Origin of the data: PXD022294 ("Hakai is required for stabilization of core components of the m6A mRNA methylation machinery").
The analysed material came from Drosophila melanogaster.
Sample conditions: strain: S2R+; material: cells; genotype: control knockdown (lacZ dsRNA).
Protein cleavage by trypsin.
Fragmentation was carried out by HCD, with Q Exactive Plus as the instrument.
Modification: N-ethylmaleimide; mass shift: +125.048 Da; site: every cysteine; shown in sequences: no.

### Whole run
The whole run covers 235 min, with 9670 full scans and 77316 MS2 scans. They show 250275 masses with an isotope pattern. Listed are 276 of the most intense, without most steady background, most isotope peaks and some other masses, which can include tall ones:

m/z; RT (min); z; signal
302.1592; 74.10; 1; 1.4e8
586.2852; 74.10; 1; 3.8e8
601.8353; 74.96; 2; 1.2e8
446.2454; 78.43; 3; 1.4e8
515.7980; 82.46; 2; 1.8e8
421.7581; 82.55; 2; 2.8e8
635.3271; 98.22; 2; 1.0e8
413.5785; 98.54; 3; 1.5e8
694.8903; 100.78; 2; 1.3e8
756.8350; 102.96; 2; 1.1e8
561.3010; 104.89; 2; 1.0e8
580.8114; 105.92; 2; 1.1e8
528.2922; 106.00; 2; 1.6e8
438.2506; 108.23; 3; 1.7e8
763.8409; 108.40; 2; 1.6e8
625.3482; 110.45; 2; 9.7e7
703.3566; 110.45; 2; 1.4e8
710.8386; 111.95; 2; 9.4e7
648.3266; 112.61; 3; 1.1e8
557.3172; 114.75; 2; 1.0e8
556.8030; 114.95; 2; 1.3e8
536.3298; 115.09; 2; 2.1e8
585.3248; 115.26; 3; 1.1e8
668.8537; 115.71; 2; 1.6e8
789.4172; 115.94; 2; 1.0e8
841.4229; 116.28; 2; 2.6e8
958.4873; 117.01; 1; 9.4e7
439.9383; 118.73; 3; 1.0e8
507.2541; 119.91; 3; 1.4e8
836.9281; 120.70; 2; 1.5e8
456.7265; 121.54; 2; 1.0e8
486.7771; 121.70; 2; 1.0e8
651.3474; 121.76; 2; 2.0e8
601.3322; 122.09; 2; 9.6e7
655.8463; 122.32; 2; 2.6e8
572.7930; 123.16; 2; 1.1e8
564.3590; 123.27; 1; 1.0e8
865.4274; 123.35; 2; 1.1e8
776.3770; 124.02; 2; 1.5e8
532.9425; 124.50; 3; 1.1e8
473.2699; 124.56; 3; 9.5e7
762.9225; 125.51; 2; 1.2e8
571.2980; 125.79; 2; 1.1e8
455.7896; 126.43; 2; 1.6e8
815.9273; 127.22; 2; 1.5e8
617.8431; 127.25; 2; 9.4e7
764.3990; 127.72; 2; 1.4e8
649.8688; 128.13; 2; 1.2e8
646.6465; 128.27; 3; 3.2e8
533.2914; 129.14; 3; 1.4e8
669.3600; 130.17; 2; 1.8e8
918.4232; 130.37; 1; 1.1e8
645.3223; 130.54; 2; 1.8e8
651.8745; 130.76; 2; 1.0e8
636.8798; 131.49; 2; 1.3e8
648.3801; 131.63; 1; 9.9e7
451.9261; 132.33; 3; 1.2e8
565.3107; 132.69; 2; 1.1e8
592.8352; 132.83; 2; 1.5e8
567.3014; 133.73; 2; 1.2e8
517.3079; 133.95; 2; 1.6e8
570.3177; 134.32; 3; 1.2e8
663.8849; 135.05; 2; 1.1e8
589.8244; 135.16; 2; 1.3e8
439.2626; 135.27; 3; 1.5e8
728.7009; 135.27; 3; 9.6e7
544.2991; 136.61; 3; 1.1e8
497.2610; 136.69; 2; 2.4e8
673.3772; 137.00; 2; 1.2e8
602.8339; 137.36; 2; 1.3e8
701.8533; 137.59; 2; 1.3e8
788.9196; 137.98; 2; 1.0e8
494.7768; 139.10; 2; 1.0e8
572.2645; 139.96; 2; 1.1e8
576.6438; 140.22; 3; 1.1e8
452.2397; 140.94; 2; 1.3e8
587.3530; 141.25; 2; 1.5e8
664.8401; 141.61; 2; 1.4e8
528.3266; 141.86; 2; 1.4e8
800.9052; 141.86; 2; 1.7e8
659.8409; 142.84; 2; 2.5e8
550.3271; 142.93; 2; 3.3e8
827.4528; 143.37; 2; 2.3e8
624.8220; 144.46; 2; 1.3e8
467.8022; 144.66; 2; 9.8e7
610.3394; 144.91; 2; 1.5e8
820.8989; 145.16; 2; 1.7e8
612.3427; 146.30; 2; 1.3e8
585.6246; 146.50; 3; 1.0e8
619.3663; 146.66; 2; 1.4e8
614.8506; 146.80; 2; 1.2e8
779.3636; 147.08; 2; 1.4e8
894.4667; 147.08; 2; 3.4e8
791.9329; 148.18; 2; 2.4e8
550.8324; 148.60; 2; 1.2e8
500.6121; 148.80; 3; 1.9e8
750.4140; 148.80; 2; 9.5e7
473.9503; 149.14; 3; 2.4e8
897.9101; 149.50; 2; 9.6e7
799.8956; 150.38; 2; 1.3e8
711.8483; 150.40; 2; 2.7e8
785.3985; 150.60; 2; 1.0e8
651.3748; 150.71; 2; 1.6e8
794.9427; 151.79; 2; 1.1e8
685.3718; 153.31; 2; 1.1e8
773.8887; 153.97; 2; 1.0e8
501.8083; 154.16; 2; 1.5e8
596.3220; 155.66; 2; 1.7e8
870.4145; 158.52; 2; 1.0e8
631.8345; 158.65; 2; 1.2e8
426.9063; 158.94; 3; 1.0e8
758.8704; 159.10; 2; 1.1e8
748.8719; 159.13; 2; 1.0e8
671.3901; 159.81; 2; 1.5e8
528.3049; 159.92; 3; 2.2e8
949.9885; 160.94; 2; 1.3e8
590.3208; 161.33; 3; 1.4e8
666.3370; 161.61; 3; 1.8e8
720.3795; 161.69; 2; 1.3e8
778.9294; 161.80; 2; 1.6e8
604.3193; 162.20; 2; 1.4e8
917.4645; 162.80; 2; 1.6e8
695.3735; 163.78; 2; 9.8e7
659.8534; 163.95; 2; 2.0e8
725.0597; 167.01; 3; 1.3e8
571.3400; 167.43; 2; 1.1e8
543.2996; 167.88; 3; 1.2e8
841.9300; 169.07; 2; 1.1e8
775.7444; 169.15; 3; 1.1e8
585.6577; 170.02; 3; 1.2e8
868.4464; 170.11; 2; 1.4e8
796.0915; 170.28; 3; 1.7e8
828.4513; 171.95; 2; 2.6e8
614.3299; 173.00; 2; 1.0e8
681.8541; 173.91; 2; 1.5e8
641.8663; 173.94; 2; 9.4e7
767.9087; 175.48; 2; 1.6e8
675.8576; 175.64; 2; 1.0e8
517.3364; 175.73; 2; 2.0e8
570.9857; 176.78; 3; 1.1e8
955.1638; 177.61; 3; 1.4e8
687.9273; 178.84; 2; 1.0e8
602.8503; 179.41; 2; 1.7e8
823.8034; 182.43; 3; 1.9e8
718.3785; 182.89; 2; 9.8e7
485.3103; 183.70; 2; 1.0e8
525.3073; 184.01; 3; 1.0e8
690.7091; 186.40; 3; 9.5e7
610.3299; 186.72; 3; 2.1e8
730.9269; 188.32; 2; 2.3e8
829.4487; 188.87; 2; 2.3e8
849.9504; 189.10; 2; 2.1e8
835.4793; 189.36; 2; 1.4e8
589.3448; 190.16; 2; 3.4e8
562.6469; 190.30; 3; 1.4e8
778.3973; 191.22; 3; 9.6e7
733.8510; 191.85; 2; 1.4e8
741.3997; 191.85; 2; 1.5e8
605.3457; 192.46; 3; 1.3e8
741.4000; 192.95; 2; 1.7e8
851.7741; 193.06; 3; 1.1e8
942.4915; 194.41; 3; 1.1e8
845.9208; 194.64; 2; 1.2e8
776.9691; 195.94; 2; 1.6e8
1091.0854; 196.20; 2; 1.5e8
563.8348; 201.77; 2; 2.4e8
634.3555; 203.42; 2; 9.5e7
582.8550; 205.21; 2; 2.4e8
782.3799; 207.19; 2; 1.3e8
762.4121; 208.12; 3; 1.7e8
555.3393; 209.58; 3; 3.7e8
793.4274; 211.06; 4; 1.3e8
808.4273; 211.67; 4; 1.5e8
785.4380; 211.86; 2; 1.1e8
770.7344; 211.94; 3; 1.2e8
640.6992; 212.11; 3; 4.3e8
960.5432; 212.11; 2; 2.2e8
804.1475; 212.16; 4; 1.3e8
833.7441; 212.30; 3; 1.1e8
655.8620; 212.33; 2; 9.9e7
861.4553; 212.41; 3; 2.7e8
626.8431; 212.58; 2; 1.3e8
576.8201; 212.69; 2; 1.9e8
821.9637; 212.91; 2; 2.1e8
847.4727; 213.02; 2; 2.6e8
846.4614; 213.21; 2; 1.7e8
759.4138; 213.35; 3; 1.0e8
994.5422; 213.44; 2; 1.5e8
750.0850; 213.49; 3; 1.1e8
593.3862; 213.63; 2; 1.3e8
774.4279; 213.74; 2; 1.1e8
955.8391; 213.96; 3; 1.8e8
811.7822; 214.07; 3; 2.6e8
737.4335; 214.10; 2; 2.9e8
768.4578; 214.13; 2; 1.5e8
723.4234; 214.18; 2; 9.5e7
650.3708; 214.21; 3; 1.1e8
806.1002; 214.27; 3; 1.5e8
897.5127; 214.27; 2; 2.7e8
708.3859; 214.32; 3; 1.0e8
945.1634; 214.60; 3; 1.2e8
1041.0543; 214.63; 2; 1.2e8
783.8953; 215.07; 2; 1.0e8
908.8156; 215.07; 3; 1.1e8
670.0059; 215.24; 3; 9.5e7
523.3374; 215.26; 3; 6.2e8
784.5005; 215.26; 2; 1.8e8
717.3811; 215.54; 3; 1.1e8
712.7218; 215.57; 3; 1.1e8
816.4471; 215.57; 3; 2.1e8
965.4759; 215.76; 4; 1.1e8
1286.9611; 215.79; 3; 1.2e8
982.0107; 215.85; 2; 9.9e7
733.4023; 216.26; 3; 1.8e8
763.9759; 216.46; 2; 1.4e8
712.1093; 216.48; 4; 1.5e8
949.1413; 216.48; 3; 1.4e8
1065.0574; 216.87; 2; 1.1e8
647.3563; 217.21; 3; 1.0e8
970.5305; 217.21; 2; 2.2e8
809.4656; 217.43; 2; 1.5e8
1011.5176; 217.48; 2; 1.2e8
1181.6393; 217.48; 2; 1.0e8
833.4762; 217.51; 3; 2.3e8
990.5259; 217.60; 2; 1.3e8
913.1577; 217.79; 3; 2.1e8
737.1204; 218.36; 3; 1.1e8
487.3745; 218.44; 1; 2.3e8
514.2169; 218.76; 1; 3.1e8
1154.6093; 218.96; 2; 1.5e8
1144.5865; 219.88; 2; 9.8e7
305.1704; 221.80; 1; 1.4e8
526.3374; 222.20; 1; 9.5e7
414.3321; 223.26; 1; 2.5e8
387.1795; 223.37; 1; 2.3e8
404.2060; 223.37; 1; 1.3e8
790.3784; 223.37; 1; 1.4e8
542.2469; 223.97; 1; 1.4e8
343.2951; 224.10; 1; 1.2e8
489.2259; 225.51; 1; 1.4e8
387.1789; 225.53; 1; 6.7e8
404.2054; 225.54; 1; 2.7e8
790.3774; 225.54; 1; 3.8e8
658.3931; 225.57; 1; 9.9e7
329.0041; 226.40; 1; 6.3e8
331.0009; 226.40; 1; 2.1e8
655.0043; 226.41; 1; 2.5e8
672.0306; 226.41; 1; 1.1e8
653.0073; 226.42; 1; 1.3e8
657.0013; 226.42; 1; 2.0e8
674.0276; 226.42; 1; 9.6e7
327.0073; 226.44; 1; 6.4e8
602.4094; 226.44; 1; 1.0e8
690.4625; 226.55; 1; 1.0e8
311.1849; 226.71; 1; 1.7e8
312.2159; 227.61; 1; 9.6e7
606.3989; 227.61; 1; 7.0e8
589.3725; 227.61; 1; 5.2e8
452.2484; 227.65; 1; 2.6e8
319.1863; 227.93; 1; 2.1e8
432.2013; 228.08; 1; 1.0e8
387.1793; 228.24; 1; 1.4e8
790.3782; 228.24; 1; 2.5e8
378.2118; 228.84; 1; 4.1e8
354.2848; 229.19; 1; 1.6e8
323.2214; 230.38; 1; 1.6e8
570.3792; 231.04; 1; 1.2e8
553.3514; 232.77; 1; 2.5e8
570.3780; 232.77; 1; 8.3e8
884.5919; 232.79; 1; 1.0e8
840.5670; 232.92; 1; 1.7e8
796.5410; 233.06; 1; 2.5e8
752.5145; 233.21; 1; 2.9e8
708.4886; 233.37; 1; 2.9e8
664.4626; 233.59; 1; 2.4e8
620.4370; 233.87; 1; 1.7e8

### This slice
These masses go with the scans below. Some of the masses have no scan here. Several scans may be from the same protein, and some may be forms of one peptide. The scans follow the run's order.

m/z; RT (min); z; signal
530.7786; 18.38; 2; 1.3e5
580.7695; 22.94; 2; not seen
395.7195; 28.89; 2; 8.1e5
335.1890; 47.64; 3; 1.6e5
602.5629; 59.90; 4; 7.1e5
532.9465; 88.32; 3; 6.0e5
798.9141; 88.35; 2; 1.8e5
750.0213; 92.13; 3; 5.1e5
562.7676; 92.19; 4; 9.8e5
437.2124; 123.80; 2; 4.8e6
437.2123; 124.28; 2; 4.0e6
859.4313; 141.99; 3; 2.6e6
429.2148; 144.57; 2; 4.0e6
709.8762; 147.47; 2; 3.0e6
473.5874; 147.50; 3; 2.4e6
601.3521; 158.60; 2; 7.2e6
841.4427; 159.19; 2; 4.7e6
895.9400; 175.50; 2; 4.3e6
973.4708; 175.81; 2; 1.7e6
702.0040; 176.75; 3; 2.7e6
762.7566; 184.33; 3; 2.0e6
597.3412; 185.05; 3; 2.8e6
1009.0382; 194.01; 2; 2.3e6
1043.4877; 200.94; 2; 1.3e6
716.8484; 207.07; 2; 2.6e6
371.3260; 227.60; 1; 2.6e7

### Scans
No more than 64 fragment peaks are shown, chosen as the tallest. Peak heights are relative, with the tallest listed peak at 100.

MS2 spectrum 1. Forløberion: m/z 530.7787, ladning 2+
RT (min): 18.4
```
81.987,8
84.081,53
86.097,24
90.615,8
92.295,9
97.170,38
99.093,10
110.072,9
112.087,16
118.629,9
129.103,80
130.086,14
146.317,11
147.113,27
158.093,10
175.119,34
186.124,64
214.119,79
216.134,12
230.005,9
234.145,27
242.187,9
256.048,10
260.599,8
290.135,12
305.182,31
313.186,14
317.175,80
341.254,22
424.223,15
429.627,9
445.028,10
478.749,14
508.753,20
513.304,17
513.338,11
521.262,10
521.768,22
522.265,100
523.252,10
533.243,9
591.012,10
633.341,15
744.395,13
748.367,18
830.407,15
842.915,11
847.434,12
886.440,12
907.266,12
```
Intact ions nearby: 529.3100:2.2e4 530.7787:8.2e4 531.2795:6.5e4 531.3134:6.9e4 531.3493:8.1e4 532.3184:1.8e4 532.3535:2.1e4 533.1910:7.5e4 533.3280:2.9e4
Candidate sequences:
- NVVDSTGGRR 55%
Source protein: RNA helicase (l(2)37Cb, Q9VIZ3), if the peptide is right
Fragment assignments: [(175.119, "y1+"), (633.341, "y6+"), (317.175, "y6++"), (748.367, "y7+"), (847.434, "y8+"), (424.223, "y8++"), (214.119, "b2+"), (313.186, "b3+"), (886.440, "b9+"), (158.093, "y1-NH3+"), (830.407, "y8-NH3+"), (186.124, "a2+"), (521.768, "precursor-H2O++"), (522.265, "precursor-NH3++"), (112.087, "R-NH3 immonium")]

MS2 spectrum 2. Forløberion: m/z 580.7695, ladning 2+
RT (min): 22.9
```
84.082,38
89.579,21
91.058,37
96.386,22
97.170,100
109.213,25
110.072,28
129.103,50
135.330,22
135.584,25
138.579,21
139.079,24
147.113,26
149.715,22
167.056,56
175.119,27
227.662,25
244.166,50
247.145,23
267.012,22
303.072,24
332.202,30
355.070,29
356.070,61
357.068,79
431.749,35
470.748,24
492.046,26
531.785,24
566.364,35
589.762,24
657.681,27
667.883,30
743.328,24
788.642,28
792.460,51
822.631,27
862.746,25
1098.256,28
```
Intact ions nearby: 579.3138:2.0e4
Candidate sequences: none found

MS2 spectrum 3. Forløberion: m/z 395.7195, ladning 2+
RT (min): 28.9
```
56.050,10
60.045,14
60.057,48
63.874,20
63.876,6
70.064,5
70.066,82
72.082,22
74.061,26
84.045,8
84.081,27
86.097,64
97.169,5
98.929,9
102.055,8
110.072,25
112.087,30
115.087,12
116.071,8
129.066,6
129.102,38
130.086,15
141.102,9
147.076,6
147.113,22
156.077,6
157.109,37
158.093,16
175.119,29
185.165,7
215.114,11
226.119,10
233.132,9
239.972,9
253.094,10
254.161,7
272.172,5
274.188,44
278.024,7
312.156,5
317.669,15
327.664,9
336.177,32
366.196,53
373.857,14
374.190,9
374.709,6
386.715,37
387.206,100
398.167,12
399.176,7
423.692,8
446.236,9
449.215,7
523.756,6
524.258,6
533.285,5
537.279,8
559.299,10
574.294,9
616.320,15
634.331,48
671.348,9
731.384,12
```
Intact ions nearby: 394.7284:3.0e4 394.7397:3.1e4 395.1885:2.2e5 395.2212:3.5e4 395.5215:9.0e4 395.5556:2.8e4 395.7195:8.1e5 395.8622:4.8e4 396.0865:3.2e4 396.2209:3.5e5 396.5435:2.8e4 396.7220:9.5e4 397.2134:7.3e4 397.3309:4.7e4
Candidate sequences:
- RPSFAGR 30%
Source protein: Isoform A of Patronin (Patronin, A1ZAU8-2) (or a close relative), if the peptide is right
Fragment assignments: [(175.119, "y1+"), (537.279, "y5+"), (634.331, "y6+"), (317.669, "y6++"), (254.161, "b2+"), (559.299, "b5+"), (616.320, "b6+"), (157.109, "y1-H2O+"), (158.093, "y1-NH3+"), (215.114, "y2-NH3+"), (386.715, "precursor-H2O++"), (387.206, "precursor-NH3++"), (60.045, "S immonium"), (70.066, "P immonium"), (112.087, "R-NH3 immonium")]

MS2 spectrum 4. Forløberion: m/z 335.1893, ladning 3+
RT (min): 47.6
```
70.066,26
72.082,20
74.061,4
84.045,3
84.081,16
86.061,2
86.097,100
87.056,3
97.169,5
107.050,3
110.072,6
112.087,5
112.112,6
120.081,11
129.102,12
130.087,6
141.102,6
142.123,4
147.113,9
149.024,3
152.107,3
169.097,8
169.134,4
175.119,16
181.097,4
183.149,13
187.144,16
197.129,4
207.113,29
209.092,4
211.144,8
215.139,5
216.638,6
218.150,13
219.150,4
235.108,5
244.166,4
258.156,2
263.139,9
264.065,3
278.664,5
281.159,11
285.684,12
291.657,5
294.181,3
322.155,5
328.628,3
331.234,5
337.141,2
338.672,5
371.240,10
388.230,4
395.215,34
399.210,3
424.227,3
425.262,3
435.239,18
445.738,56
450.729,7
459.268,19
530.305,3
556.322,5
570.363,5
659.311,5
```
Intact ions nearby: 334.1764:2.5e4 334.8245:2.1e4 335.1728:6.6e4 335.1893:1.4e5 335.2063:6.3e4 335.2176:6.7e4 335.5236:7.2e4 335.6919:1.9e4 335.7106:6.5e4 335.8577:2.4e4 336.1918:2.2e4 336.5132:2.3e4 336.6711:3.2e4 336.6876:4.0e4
Candidate sequences:
- LTLDETRR 95%
Source protein: RNA helicase (l(2)37Cb, Q9VIZ3)
Fragment assignments: [(175.119, "y1+"), (216.638, "y3++"), (281.159, "y4++"), (338.672, "y5++"), (395.215, "y6++"), (445.738, "y7++"), (215.139, "b2+"), (659.311, "y5-NH3+"), (197.129, "b2-H2O+"), (187.144, "a2+"), (258.156, "internal TR"), (74.061, "T immonium"), (84.045, "E-H2O immonium"), (86.097, "L/I immonium"), (112.087, "R-NH3 immonium")]

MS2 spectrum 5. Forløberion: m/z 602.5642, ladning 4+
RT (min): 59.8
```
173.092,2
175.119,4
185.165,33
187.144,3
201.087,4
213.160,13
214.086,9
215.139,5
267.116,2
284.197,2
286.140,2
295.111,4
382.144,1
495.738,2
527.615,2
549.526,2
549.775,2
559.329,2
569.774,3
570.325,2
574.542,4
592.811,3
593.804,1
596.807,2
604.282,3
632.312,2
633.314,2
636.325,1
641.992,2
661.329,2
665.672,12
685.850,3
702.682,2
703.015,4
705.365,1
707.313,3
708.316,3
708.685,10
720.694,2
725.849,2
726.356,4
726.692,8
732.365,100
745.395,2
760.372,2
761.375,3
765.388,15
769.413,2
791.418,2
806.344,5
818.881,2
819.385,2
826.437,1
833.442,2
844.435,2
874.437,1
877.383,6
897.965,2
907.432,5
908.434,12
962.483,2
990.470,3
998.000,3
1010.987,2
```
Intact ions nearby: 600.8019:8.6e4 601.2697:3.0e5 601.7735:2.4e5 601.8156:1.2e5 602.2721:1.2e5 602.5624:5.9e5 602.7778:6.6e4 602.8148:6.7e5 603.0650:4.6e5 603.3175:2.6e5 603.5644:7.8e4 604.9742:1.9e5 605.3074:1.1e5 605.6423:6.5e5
Candidate sequences: unassigned

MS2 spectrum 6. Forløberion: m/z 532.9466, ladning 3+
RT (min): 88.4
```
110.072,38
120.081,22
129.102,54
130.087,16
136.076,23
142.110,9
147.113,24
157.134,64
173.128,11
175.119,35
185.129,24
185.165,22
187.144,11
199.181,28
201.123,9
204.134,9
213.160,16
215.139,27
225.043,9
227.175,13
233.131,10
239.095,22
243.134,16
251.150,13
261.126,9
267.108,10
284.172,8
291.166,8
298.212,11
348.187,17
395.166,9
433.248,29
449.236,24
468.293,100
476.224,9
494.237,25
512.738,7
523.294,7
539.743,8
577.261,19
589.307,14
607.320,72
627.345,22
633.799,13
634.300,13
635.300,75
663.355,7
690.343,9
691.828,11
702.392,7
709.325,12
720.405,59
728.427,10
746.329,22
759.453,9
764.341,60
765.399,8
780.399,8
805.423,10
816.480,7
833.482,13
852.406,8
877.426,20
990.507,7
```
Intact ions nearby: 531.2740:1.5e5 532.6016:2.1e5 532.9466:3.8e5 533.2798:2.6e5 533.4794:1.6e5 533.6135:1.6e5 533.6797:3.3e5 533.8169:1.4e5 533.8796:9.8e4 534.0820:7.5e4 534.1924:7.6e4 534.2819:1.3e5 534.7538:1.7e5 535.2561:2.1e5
Candidate sequences:
- EHQVLIIEGETGSGK 99%
Source protein: RNA helicase (l(2)37Cb, Q9VIZ3)
Fragment assignments: [(147.113, "y1+"), (204.134, "y2+"), (291.166, "y3+"), (348.187, "y4+"), (449.236, "y5+"), (635.300, "y7+"), (764.341, "y8+"), (877.426, "y9+"), (990.507, "y10+"), (267.108, "b2+"), (395.166, "b3+"), (494.237, "b4+"), (607.320, "b5+"), (720.405, "b6+"), (833.482, "b7+"), (129.102, "y1-H2O+"), (130.087, "y1-NH3+"), (746.329, "y8-H2O+"), (476.224, "b4-H2O+"), (589.307, "b5-H2O+"), (702.392, "b6-H2O+"), (185.165, "internal VL-CO"), (199.181, "internal LI-CO"), (213.160, "internal VL"), (215.139, "internal IE-CO"), (227.175, "internal LI"), (243.134, "internal IE"), (110.072, "H immonium")]

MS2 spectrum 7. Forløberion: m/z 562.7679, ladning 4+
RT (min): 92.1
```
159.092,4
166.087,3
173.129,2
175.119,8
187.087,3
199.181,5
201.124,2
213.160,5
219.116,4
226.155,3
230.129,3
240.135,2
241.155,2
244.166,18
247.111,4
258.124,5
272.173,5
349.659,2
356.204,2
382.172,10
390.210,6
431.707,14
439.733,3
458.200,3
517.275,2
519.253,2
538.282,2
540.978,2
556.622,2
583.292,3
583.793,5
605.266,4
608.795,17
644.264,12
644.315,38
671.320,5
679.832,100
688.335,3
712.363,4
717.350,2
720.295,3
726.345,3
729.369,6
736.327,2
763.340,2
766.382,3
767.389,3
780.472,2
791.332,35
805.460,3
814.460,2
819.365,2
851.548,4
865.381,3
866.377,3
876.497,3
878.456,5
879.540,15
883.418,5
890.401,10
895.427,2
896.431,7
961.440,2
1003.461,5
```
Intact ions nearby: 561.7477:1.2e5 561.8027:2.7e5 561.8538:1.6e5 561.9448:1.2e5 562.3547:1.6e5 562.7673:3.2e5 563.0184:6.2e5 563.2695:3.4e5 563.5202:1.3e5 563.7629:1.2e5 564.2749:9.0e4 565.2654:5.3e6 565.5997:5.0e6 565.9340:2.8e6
Candidate sequences:
- ADERGDFVAAGRPSNWEQSR 99%
Source protein: Isoform A of Patronin (Patronin, A1ZAU8-2) (or a close relative)
Fragment assignments: [(175.119, "y1+"), (390.210, "y3+"), (519.253, "y4+"), (1003.461, "y8+"), (608.795, "y10++"), (644.315, "y11++"), (679.832, "y12++"), (729.369, "y13++"), (726.345, "y19+++"), (644.264, "b6+"), (791.332, "b7+"), (890.401, "b8+"), (961.440, "b9+"), (671.320, "y12-NH3++"), (763.340, "a7+"), (356.204, "internal AAGR"), (458.200, "internal DERG"), (159.092, "W immonium")]

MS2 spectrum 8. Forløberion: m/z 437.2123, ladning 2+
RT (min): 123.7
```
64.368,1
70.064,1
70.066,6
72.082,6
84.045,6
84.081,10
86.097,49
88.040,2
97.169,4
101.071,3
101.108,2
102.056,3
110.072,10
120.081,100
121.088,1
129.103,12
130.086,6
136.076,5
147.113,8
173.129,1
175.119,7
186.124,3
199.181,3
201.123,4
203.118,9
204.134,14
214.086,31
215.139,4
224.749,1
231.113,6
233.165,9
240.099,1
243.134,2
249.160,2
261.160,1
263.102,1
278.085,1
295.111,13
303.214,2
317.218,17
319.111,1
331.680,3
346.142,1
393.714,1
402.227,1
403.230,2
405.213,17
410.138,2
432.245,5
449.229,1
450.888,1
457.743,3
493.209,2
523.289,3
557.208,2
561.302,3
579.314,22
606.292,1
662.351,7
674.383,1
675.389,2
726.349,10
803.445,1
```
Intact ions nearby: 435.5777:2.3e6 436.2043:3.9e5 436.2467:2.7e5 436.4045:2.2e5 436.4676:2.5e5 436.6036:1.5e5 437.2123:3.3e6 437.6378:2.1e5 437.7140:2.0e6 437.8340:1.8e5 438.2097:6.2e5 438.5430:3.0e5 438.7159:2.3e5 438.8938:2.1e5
Candidate sequences:
- FM[Oxidation]FDLGK 99%
Source protein: DNA polymerase alpha catalytic subunit (PolA1, P26019)
Fragment assignments: [(147.113, "y1+"), (204.134, "y2+"), (317.218, "y3+"), (432.245, "y4+"), (579.314, "y5+"), (726.349, "y6+"), (295.111, "b2+"), (557.208, "b4+"), (129.103, "y1-H2O+"), (130.086, "y1-NH3+"), (186.124, "y2-H2O+"), (561.302, "y5-H2O+"), (662.351, "y6-CH4SO+"), (231.113, "b2-CH4SO+"), (493.209, "b4-CH4SO+"), (606.292, "b5-CH4SO+"), (405.213, "precursor-CH4SO++"), (263.102, "internal FD"), (410.138, "internal M[Oxidation]FD"), (84.081, "K-NH3 immonium"), (86.097, "L/I immonium"), (88.040, "D immonium"), (101.108, "K immonium"), (120.081, "F immonium")]

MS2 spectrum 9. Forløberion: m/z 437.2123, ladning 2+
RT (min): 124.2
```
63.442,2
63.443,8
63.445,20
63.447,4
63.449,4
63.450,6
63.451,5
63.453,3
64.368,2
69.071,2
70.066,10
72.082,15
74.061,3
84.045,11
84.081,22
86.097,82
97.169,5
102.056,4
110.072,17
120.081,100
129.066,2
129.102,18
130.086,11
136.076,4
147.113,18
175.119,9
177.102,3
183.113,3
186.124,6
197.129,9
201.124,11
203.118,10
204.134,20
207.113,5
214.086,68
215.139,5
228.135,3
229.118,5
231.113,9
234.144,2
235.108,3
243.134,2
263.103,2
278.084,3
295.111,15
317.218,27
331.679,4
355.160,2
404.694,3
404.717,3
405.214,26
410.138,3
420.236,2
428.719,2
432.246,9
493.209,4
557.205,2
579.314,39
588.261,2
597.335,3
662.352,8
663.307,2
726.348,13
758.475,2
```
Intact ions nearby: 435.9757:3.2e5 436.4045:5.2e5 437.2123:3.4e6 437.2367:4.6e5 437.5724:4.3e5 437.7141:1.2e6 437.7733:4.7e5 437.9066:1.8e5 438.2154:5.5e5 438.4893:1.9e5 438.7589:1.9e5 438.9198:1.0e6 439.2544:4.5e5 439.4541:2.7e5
Same precursor as scan 8. Shared peaks include that scan's b2+, b4+, y1+, y2+, y3+, y4+, y5+ and y6+.
Candidate sequences:
- FM[Oxidation]FDLGK 99%
Source protein: DNA polymerase alpha catalytic subunit (PolA1, P26019)
Fragment assignments: [(147.113, "y1+"), (204.134, "y2+"), (317.218, "y3+"), (432.246, "y4+"), (579.314, "y5+"), (726.348, "y6+"), (295.111, "b2+"), (557.205, "b4+"), (129.102, "y1-H2O+"), (130.086, "y1-NH3+"), (186.124, "y2-H2O+"), (662.352, "y6-CH4SO+"), (231.113, "b2-CH4SO+"), (493.209, "b4-CH4SO+"), (405.214, "precursor-CH4SO++"), (201.124, "internal DL-CO"), (229.118, "internal DL"), (235.108, "internal FD-CO"), (263.103, "internal FD"), (410.138, "internal M[Oxidation]FD"), (84.081, "K-NH3 immonium"), (86.097, "L/I immonium"), (120.081, "F immonium")]

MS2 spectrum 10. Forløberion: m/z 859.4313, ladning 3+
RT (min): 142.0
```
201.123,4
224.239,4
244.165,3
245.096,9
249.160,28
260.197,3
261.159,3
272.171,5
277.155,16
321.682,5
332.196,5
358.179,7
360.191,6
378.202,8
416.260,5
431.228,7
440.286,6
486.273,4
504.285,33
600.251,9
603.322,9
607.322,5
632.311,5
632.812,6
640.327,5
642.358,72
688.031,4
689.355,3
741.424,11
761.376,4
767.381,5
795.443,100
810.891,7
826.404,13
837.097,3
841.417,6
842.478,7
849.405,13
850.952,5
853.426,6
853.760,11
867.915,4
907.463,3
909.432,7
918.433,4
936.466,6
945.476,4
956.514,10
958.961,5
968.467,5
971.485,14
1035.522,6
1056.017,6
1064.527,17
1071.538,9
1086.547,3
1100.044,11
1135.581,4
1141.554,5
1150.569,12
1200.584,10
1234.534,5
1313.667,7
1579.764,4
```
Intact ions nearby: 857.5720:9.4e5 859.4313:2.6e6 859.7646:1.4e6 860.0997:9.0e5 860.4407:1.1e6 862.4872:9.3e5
Candidate sequences:
- LYTAWAYKHELEDNTVPEIQR 99%
Source protein: RNA helicase (l(2)37Cb, Q9VIZ3)
Fragment assignments: [(416.260, "y3+"), (642.358, "y5+"), (321.682, "y5++"), (741.424, "y6+"), (842.478, "y7+"), (956.514, "y8+"), (1071.538, "y9+"), (1200.584, "y10+"), (1313.667, "y11+"), (1579.764, "y13+"), (971.485, "y16++"), (1064.527, "y17++"), (1100.044, "y18++"), (1150.569, "y19++"), (767.381, "y19+++"), (277.155, "b2+"), (378.202, "b3+"), (632.311, "b10++"), (810.891, "b13++"), (867.915, "b14++"), (918.433, "b15++"), (1056.017, "y17-NH3++"), (1141.554, "y19-H2O++"), (360.191, "b3-H2O+"), (431.228, "b4-H2O+"), (909.432, "b15-H2O++"), (958.961, "b16-H2O++"), (249.160, "a2+"), (853.426, "precursor-H2O+++"), (853.760, "precursor-NH3+++"), (201.123, "internal TV"), (632.812, "b10++ M+1")]

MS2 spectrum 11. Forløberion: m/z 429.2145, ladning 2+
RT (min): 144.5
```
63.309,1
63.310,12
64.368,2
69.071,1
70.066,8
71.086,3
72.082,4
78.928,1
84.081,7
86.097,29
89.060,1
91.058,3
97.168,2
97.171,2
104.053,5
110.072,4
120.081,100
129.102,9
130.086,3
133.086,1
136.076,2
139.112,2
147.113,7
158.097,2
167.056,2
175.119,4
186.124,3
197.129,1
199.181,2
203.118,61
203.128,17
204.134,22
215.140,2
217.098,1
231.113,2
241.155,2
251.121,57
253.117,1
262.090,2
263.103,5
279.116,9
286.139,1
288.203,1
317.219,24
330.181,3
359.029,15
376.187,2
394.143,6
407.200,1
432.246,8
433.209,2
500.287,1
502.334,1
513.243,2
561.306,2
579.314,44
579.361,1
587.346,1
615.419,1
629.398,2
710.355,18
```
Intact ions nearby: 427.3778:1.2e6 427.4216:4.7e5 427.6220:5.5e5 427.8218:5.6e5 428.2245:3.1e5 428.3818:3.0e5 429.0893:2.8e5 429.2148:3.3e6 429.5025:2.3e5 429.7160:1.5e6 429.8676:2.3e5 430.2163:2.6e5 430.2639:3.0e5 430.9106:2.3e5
Against scan 8, the neutral mass is about 16.00 Da lighter. Recurring here: scan 8's y1+, y2+, y3+, y4+ and y5+. Moved by the same mass: that scan's b2+ to 279.116, y6+ to 710.355.
Candidate sequences:
- FMFDLGK 99%
Source protein: DNA polymerase alpha catalytic subunit (PolA1, P26019)
Fragment assignments: [(147.113, "y1+"), (204.134, "y2+"), (317.219, "y3+"), (432.246, "y4+"), (579.314, "y5+"), (710.355, "y6+"), (279.116, "b2+"), (129.102, "y1-H2O+"), (130.086, "y1-NH3+"), (186.124, "y2-H2O+"), (561.306, "y5-H2O+"), (251.121, "a2+"), (263.103, "internal FD"), (286.139, "internal DLG"), (376.187, "internal FDL"), (394.143, "internal MFD"), (433.209, "internal FDLG"), (84.081, "K-NH3 immonium"), (86.097, "L/I immonium"), (104.053, "M immonium"), (120.081, "F immonium")]

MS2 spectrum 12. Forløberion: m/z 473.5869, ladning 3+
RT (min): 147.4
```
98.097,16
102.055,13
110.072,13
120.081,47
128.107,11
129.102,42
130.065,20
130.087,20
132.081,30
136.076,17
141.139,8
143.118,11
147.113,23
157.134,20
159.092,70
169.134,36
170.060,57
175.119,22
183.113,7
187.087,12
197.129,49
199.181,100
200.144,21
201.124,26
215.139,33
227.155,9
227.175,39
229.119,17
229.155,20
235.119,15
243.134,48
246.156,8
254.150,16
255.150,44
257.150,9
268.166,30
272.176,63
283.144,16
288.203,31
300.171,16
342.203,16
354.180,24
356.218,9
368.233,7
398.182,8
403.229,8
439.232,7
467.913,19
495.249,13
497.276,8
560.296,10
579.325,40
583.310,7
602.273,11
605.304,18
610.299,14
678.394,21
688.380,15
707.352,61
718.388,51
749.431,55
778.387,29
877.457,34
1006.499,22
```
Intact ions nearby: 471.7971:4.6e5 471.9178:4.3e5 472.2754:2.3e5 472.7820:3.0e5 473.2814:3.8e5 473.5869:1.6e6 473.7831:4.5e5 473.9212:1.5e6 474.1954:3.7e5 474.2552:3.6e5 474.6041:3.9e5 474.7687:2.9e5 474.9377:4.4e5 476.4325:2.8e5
Candidate sequences:
- WLLEVAPHYYK 99%
Source protein: RNA helicase (l(2)37Cb, Q9VIZ3)
Fragment assignments: [(147.113, "y1+"), (610.299, "y4+"), (707.352, "y5+"), (354.180, "y5++"), (778.387, "y6+"), (877.457, "y7+"), (439.232, "y7++"), (1006.499, "y8+"), (560.296, "y9++"), (300.171, "b2+"), (129.102, "y1-H2O+"), (130.087, "y1-NH3+"), (272.176, "a2+"), (467.913, "precursor-NH3+++"), (268.166, "internal VAP"), (342.203, "internal LEV"), (356.218, "internal LLE"), (398.182, "internal PHY"), (102.055, "E immonium"), (110.072, "H immonium"), (136.076, "Y immonium"), (159.092, "W immonium")]

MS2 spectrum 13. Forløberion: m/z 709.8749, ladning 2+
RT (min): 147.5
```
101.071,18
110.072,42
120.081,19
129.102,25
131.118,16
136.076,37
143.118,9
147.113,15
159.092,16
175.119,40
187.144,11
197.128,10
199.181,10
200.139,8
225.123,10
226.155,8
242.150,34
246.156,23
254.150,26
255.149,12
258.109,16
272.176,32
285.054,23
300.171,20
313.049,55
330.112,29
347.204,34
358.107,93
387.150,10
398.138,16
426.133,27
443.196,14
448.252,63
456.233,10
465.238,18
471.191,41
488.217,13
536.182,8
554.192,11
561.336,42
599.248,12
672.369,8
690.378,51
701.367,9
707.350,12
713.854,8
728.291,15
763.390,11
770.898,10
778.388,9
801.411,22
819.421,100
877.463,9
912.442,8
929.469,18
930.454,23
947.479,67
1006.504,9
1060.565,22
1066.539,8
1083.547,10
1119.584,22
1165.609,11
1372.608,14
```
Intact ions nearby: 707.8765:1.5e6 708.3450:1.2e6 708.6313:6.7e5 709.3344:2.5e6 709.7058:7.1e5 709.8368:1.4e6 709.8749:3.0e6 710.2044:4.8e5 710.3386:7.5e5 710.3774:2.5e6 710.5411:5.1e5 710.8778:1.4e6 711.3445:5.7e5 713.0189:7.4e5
Same neutral mass as scan 12, in a different charge state and at about the same time. Recurring here: scan 12's b2+, y1+, y5+, y6+, y7+ and y8+.
Candidate sequences:
- WLLEVAPHYYK 99%
Source protein: RNA helicase (l(2)37Cb, Q9VIZ3)
Fragment assignments: [(147.113, "y1+"), (707.350, "y5+"), (778.388, "y6+"), (877.463, "y7+"), (1006.504, "y8+"), (1119.584, "y9+"), (300.171, "b2+"), (129.102, "y1-H2O+"), (272.176, "a2+"), (701.367, "precursor-NH3++"), (110.072, "H immonium"), (136.076, "Y immonium"), (159.092, "W immonium")]
Likely also present: CELQEELTTAR, charge 2, m/z 709.34; its peaks: y1+ 175.119, y2+ 246.156, y3+ 347.204, b2+ 358.107, y4+ 448.252, b3+ 471.191, y5+ 561.336, b4+ 599.248, y6+ 690.378, b5+ 728.291, y7+ 819.421, y8+ 947.479, y9+ 1060.565

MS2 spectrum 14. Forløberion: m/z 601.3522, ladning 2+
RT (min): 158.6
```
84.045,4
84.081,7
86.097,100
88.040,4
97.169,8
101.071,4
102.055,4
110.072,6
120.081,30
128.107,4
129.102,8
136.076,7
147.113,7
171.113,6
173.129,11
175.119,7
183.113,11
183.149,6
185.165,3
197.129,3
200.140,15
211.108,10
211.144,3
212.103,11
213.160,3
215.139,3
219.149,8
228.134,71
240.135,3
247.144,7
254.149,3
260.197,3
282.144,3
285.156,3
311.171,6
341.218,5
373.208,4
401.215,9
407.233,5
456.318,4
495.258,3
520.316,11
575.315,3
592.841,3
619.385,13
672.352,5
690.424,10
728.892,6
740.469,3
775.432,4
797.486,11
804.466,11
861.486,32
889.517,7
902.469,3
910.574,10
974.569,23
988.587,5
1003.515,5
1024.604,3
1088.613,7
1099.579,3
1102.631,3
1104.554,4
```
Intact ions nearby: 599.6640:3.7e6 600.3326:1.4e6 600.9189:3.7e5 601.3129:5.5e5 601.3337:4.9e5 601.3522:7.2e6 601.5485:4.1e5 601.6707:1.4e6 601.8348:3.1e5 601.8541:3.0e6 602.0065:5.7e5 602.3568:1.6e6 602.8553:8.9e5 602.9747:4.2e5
Candidate sequences:
- INLGNAVLM[Oxidation]LK 99%
Source protein: RNA helicase (l(2)37Cb, Q9VIZ3)
Fragment assignments: [(147.113, "y1+"), (260.197, "y2+"), (407.233, "y3+"), (520.316, "y4+"), (619.385, "y5+"), (690.424, "y6+"), (804.466, "y7+"), (861.486, "y8+"), (974.569, "y9+"), (1088.613, "y10+"), (228.134, "b2+"), (341.218, "b3+"), (129.102, "y1-H2O+"), (456.318, "y4-CH4SO+"), (740.469, "y7-CH4SO+"), (797.486, "y8-CH4SO+"), (910.574, "y9-CH4SO+"), (211.108, "b2-NH3+"), (495.258, "b5-NH3+"), (200.140, "a2+"), (592.841, "precursor-NH3++"), (171.113, "internal LG"), (185.165, "internal VL-CO"), (213.160, "internal VL"), (285.156, "internal NLG"), (84.081, "K-NH3 immonium"), (86.097, "L/I immonium")]

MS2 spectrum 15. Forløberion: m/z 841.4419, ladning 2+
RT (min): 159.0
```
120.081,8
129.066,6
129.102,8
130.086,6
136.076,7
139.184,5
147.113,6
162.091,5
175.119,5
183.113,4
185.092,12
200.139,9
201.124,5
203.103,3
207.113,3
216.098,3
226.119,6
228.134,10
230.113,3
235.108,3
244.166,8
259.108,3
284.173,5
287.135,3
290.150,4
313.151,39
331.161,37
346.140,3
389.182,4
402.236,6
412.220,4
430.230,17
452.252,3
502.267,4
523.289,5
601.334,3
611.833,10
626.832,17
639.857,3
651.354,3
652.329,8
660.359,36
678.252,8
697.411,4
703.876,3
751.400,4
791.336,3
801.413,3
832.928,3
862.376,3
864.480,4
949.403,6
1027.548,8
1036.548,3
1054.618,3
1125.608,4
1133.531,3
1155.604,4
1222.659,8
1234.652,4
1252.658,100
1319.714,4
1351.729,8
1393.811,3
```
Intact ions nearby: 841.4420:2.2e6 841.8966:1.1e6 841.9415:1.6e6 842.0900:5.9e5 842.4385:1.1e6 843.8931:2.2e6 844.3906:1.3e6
Candidate sequences:
- TTQVPQYLVEAGFTK 99%
Source protein: RNA helicase (l(2)37Cb, Q9VIZ3)
Fragment assignments: [(147.113, "y1+"), (452.252, "y4+"), (523.289, "y5+"), (652.329, "y6+"), (751.400, "y7+"), (864.480, "y8+"), (1027.548, "y9+"), (1155.604, "y10+"), (1252.658, "y11+"), (626.832, "y11++"), (1351.729, "y12+"), (203.103, "b2+"), (331.161, "b3+"), (430.230, "b4+"), (129.102, "y1-H2O+"), (130.086, "y1-NH3+"), (1234.652, "y11-H2O+"), (185.092, "b2-H2O+"), (313.151, "b3-H2O+"), (412.220, "b4-H2O+"), (402.236, "a4+"), (832.928, "precursor-NH3++"), (129.066, "internal AG"), (200.139, "internal QV-CO"), (226.119, "internal PQ"), (228.134, "internal QV"), (230.113, "internal TQ"), (389.182, "internal PQY"), (502.267, "internal PQYL"), (601.334, "internal PQYLV"), (120.081, "F immonium"), (136.076, "Y immonium")]

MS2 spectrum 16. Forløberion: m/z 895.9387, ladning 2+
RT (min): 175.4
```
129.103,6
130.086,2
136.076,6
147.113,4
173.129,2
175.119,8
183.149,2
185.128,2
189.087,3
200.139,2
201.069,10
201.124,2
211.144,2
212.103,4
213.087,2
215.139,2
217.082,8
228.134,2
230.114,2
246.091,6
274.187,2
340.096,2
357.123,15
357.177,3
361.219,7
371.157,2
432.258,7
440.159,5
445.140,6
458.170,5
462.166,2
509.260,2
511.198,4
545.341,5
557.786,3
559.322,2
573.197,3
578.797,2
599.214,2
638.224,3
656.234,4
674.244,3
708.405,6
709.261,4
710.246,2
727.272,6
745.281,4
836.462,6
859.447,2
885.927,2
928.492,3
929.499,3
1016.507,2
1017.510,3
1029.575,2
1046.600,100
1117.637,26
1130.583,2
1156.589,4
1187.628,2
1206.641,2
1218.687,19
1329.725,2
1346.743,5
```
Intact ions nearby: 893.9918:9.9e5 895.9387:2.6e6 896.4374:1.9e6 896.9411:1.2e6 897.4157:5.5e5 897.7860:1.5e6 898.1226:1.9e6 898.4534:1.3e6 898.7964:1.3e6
Candidate sequences:
- SECQTAPIQYLASVR 99%
Source protein: DNA polymerase alpha catalytic subunit (PolA1, P26019)
Fragment assignments: [(175.119, "y1+"), (274.187, "y2+"), (361.219, "y3+"), (432.258, "y4+"), (545.341, "y5+"), (708.405, "y6+"), (836.462, "y7+"), (1046.600, "y9+"), (1117.637, "y10+"), (559.322, "y10++"), (1218.687, "y11+"), (1346.743, "y12+"), (217.082, "b2+"), (445.140, "b3+"), (573.197, "b4+"), (674.244, "b5+"), (745.281, "b6+"), (1029.575, "y9-NH3+"), (1329.725, "y12-NH3+"), (656.234, "b5-H2O+"), (727.272, "b6-H2O+"), (189.087, "a2+"), (183.149, "internal PI-CO"), (185.128, "internal LA"), (211.144, "internal PI"), (212.103, "internal QT-H2O"), (230.114, "internal QT"), (357.123, "internal CQ"), (440.159, "internal CQT-H2O"), (458.170, "internal CQT"), (136.076, "Y immonium")]

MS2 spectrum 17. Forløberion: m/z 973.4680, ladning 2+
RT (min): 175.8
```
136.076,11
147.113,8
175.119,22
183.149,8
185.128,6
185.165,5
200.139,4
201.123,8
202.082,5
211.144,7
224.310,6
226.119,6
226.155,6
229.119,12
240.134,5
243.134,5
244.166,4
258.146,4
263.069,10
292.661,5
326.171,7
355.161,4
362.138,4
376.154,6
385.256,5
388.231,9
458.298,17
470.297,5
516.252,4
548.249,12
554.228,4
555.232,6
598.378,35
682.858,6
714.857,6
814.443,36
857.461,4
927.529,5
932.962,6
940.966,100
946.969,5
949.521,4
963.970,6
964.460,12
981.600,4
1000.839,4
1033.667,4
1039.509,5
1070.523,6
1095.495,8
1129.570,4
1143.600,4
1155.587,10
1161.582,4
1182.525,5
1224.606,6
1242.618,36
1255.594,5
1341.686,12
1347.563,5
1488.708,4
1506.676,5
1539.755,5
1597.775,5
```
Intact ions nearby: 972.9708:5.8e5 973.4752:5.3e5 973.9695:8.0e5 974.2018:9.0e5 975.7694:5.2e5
Candidate sequences:
- VEIDM[Oxidation]VSCLPETVNVR as its M+1 isotope 90%
Source protein: RNA helicase (l(2)37Cb, Q9VIZ3)
Fragment assignments: [(175.119, "y1+"), (388.231, "y3+"), (814.443, "y7+"), (927.529, "y8+"), (1155.587, "y9+"), (1242.618, "y10+"), (1341.686, "y11+"), (1488.708, "y12+"), (229.119, "b2+"), (1224.606, "y10-H2O+"), (1539.755, "y13-CH4SO+"), (201.123, "a2+"), (963.970, "precursor-H2O++"), (964.460, "precursor-NH3++"), (362.138, "internal DM[Oxidation]V"), (376.154, "internal IDM[Oxidation]")]

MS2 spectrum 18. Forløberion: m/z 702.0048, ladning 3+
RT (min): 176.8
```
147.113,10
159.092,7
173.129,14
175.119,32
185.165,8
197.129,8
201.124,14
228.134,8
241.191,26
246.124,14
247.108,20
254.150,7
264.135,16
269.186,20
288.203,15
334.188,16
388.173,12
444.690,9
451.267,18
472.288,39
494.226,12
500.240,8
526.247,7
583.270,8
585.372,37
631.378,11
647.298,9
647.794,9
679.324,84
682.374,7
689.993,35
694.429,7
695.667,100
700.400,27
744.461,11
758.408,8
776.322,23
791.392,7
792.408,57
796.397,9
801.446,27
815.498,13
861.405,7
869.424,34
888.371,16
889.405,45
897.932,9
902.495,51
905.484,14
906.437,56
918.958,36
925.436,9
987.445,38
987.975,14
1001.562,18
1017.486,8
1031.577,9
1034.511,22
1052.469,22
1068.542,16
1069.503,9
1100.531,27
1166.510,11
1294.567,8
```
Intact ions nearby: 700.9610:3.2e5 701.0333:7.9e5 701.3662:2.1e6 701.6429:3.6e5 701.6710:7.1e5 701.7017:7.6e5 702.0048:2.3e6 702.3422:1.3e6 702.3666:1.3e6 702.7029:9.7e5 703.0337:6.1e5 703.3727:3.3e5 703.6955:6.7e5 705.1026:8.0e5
Candidate sequences:
- QYTERDLYNQLCYLR as its M+1 isotope 99%
Source protein: DNA polymerase alpha catalytic subunit (PolA1, P26019)
Fragment assignments: [(175.119, "y1+"), (288.203, "y2+"), (451.267, "y3+"), (679.324, "y4+"), (792.408, "y5+"), (1034.511, "y7+"), (791.392, "y11++"), (987.975, "y14++"), (906.437, "b7+"), (1069.503, "b8+"), (1017.486, "y7-NH3+"), (897.932, "y13-NH3++"), (776.322, "b6-NH3+"), (388.173, "b6-H2O++"), (889.405, "b7-NH3+"), (1052.469, "b8-NH3+"), (526.247, "b8-H2O++"), (1166.510, "b9-NH3+"), (583.270, "b9-H2O++"), (1294.567, "b10-NH3+"), (647.298, "b10-H2O++"), (647.794, "b10-NH3++"), (264.135, "a2+"), (695.667, "precursor-H2O+++")]

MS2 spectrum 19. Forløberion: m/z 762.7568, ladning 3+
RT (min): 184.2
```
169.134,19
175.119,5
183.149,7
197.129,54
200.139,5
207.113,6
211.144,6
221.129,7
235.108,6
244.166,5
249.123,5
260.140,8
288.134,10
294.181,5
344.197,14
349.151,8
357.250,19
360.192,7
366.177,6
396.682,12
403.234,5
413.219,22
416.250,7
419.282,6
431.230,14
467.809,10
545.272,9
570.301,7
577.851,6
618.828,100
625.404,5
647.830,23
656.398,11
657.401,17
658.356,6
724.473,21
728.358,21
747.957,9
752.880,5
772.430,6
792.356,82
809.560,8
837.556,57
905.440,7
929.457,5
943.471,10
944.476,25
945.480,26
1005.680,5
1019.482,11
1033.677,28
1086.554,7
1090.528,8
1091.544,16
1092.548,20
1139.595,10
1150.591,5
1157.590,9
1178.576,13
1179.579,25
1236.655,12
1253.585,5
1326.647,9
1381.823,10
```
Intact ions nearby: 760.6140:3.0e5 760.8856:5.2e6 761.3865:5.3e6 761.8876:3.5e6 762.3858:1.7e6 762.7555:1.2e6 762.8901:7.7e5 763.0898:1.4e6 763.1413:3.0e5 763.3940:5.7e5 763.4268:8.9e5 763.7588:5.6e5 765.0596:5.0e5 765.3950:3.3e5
Candidate sequences:
- IRELIVIPVYANLPSDM[Oxidation]QAK 90%
Source protein: RNA helicase (l(2)37Cb, Q9VIZ3)
Fragment assignments: [(792.356, "y7+"), (396.682, "y7++"), (905.440, "y8+"), (1019.482, "y9+"), (1090.528, "y10+"), (1253.585, "y11+"), (625.404, "b5+"), (724.473, "b6+"), (837.556, "b7+"), (419.282, "b7++"), (467.809, "b8++"), (1033.677, "b9+"), (1381.823, "b12+"), (747.957, "b13++"), (200.139, "y2-H2O+"), (728.358, "y7-CH4SO+"), (809.560, "a7+"), (1005.680, "a9+"), (349.151, "internal YAN"), (360.192, "internal PVY"), (431.230, "internal PVYA"), (545.272, "internal PVYAN"), (658.356, "internal PVYANL")]

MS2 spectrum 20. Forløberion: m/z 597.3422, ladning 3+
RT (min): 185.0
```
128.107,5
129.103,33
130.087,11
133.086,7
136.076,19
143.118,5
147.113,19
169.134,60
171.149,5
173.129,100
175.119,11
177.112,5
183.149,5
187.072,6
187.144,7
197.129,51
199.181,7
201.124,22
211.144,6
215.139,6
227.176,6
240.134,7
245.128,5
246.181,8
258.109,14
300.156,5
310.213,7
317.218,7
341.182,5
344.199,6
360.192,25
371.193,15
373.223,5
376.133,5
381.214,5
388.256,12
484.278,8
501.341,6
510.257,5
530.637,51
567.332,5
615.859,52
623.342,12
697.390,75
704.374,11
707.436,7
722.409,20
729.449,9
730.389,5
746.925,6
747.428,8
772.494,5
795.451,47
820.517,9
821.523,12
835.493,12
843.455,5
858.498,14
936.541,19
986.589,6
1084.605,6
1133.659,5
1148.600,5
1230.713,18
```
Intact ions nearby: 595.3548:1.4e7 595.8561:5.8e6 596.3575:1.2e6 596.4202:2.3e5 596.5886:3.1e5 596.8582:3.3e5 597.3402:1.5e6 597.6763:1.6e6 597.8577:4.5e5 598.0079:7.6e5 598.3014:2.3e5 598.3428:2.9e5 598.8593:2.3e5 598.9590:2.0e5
Candidate sequences:
- SLPVYPFKEDLIAAVK 99%
Source protein: RNA helicase (l(2)37Cb, Q9VIZ3)
Fragment assignments: [(147.113, "y1+"), (246.181, "y2+"), (317.218, "y3+"), (388.256, "y4+"), (501.341, "y5+"), (729.449, "y7+"), (858.498, "y8+"), (986.589, "y9+"), (1133.659, "y10+"), (567.332, "y10++"), (1230.713, "y11+"), (615.859, "y11++"), (697.390, "y12++"), (746.925, "y13++"), (795.451, "y14++"), (530.637, "y14+++"), (201.124, "b2+"), (129.103, "y1-H2O+"), (130.087, "y1-NH3+"), (173.129, "a2+"), (169.134, "internal PV-CO"), (183.149, "internal LP-CO"), (197.129, "internal PV"), (199.181, "internal LI-CO"), (211.144, "internal LP"), (227.176, "internal LI"), (245.128, "internal PF"), (310.213, "internal LPV"), (360.192, "internal PVY"), (373.223, "internal PFK"), (136.076, "Y immonium"), (747.428, "y13++ M+1")]

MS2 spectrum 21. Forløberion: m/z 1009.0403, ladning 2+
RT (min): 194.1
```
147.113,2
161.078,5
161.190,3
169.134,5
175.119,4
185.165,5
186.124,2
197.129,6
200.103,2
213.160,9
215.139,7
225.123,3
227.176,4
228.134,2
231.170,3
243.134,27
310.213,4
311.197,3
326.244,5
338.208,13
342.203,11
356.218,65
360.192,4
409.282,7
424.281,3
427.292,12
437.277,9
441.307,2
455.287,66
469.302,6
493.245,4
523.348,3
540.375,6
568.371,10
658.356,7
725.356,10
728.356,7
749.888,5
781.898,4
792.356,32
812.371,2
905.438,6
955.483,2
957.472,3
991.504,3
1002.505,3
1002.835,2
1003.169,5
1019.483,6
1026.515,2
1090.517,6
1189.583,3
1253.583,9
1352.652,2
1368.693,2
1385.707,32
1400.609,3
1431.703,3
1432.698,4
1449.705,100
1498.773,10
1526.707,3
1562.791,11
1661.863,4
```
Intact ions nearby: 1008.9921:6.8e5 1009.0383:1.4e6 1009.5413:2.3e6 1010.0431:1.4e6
Relative to scan 19, this peptide measures about 269.18 Da lighter. Recurring here: scan 19's y7+, y8+, y9+, y10+ and y11+. Shifted by that mass: scan 19's b5+ to 356.218 (b3+ here), b6+ to 455.287 (b4+ here), b7+ to 568.371 (b5+ here).
Candidate sequences:
- ELIVIPVYANLPSDM[Oxidation]QAK 99%
Source protein: RNA helicase (l(2)37Cb, Q9VIZ3)
Fragment assignments: [(147.113, "y1+"), (493.245, "y4+"), (792.356, "y7+"), (905.438, "y8+"), (1019.483, "y9+"), (1090.517, "y10+"), (1253.583, "y11+"), (1352.652, "y12+"), (1449.705, "y13+"), (725.356, "y13++"), (1562.791, "y14+"), (781.898, "y14++"), (1661.863, "y15+"), (243.134, "b2+"), (356.218, "b3+"), (455.287, "b4+"), (568.371, "b5+"), (728.356, "y7-CH4SO+"), (955.483, "y9-CH4SO+"), (1189.583, "y11-CH4SO+"), (1385.707, "y13-CH4SO+"), (1431.703, "y13-H2O+"), (225.123, "b2-H2O+"), (338.208, "b3-H2O+"), (437.277, "b4-H2O+"), (215.139, "a2+"), (427.292, "a4+"), (540.375, "a5+"), (169.134, "internal PV-CO"), (185.165, "internal IV-CO"), (197.129, "internal PV"), (200.103, "internal QA"), (213.160, "internal IV"), (227.176, "internal LI"), (228.134, "internal NL"), (310.213, "internal VIP"), (326.244, "internal LIV"), (360.192, "internal PVY"), (409.282, "internal VIPV"), (658.356, "internal PVYANL"), (1432.698, "y13-H2O+ M+1")]

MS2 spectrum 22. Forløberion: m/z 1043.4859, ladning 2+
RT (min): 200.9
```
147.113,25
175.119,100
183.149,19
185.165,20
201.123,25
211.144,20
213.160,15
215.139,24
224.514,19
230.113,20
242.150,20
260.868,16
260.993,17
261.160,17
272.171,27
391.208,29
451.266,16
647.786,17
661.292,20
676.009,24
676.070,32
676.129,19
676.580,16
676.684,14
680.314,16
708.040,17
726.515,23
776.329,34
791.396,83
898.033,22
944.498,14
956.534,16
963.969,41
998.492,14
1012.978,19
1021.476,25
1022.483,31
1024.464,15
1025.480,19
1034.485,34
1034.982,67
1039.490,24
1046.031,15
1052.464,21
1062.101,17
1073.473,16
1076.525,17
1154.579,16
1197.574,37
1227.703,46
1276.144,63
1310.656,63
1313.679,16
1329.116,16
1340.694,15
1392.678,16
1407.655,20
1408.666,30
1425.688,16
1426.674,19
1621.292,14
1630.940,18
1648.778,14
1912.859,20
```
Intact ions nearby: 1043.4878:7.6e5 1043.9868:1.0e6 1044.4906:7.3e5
Candidate sequences:
- [Gln->pyro-Glu]-QYTERDLYNQLCYLR 99%
Source protein: DNA polymerase alpha catalytic subunit (PolA1, P26019)
Fragment assignments: [(175.119, "y1+"), (451.266, "y3+"), (1197.574, "y8+"), (1310.656, "y9+"), (1425.688, "y10+"), (791.396, "y11++"), (661.292, "b5+"), (776.329, "b6+"), (1052.464, "b8+"), (647.786, "b10++"), (1407.655, "b11+"), (1408.666, "y10-NH3+"), (1034.485, "precursor-H2O++"), (1034.982, "precursor-NH3++")]

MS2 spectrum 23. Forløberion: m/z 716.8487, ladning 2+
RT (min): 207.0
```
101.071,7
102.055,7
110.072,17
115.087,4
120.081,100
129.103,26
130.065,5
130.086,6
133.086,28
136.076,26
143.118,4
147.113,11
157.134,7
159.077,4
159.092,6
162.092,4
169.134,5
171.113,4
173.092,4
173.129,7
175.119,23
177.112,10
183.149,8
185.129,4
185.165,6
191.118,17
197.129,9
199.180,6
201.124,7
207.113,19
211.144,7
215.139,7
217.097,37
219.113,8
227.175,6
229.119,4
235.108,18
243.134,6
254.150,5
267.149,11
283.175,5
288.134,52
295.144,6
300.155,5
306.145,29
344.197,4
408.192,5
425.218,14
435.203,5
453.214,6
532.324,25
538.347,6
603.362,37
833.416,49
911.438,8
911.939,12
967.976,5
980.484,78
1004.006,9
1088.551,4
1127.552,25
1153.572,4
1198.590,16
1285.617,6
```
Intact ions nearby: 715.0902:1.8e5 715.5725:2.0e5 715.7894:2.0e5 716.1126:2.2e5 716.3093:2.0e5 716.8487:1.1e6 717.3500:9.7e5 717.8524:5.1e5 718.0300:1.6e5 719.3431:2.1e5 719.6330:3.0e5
Candidate sequences:
- FSAFFDDAPIFR 99%
Source protein: RNA helicase (l(2)37Cb, Q9VIZ3)
Fragment assignments: [(175.119, "y1+"), (532.324, "y4+"), (603.362, "y5+"), (833.416, "y7+"), (980.484, "y8+"), (1127.552, "y9+"), (1198.590, "y10+"), (1285.617, "y11+"), (235.108, "b2+"), (306.145, "b3+"), (453.214, "b4+"), (217.097, "b2-H2O+"), (288.134, "b3-H2O+"), (435.203, "b4-H2O+"), (207.113, "a2+"), (425.218, "a4+"), (159.077, "internal SA"), (183.149, "internal PI-CO"), (191.118, "internal AF-CO"), (211.144, "internal PI"), (219.113, "internal AF"), (267.149, "internal FF-CO"), (295.144, "internal FF"), (120.081, "F immonium")]

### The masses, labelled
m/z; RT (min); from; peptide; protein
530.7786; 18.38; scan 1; NVVDSTGGRR (uncertain); l(2)37Cb, if the peptide is right
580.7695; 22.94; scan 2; unknown; -
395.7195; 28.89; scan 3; RPSFAGR (only a guess); Patronin (or a close relative), if the peptide is right
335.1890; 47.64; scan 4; LTLDETRR; l(2)37Cb
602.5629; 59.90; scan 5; unknown; -
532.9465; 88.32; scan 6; EHQVLIIEGETGSGK; l(2)37Cb
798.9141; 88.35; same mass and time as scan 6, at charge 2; EHQVLIIEGETGSGK; l(2)37Cb
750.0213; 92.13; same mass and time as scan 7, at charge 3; ADERGDFVAAGRPSNWEQSR; Patronin (or a close relative)
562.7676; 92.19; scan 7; ADERGDFVAAGRPSNWEQSR; Patronin (or a close relative)
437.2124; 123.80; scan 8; FM[Oxidation]FDLGK; PolA1
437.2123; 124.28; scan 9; FM[Oxidation]FDLGK; PolA1
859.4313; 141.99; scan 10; LYTAWAYKHELEDNTVPEIQR; l(2)37Cb
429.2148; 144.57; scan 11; FMFDLGK; PolA1
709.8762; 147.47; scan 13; WLLEVAPHYYK; l(2)37Cb
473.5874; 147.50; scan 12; WLLEVAPHYYK; l(2)37Cb
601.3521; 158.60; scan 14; INLGNAVLM[Oxidation]LK; l(2)37Cb
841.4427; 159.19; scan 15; TTQVPQYLVEAGFTK; l(2)37Cb
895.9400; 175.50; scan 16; SECQTAPIQYLASVR; PolA1
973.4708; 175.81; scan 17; VEIDM[Oxidation]VSCLPETVNVR as its M+1 isotope; l(2)37Cb
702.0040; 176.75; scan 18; QYTERDLYNQLCYLR as its M+1 isotope; PolA1
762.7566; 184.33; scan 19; IRELIVIPVYANLPSDM[Oxidation]QAK; l(2)37Cb
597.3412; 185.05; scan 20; SLPVYPFKEDLIAAVK; l(2)37Cb
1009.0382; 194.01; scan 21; ELIVIPVYANLPSDM[Oxidation]QAK; l(2)37Cb
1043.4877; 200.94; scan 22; [Gln->pyro-Glu]-QYTERDLYNQLCYLR; PolA1
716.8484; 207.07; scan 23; FSAFFDDAPIFR; l(2)37Cb
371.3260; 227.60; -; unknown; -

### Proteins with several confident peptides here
- Scans 4, 6, 10, 12, 13, 14, 15, 17, 19, 20, 21 and 23: 11 peptides of RNA helicase (l(2)37Cb, Q9VIZ3). These scans cover residues 243-296, 413-424, 492-511, 590-621, 778-793 and 861-871 of its 894 residues. Scan 1 may belong here too.
- Scans 8, 9, 11, 16, 18 and 22: 3 peptides of DNA polymerase alpha catalytic subunit (PolA1, P26019). These scans cover residues 1327-1341 and 1396-1417 of its 1488 residues.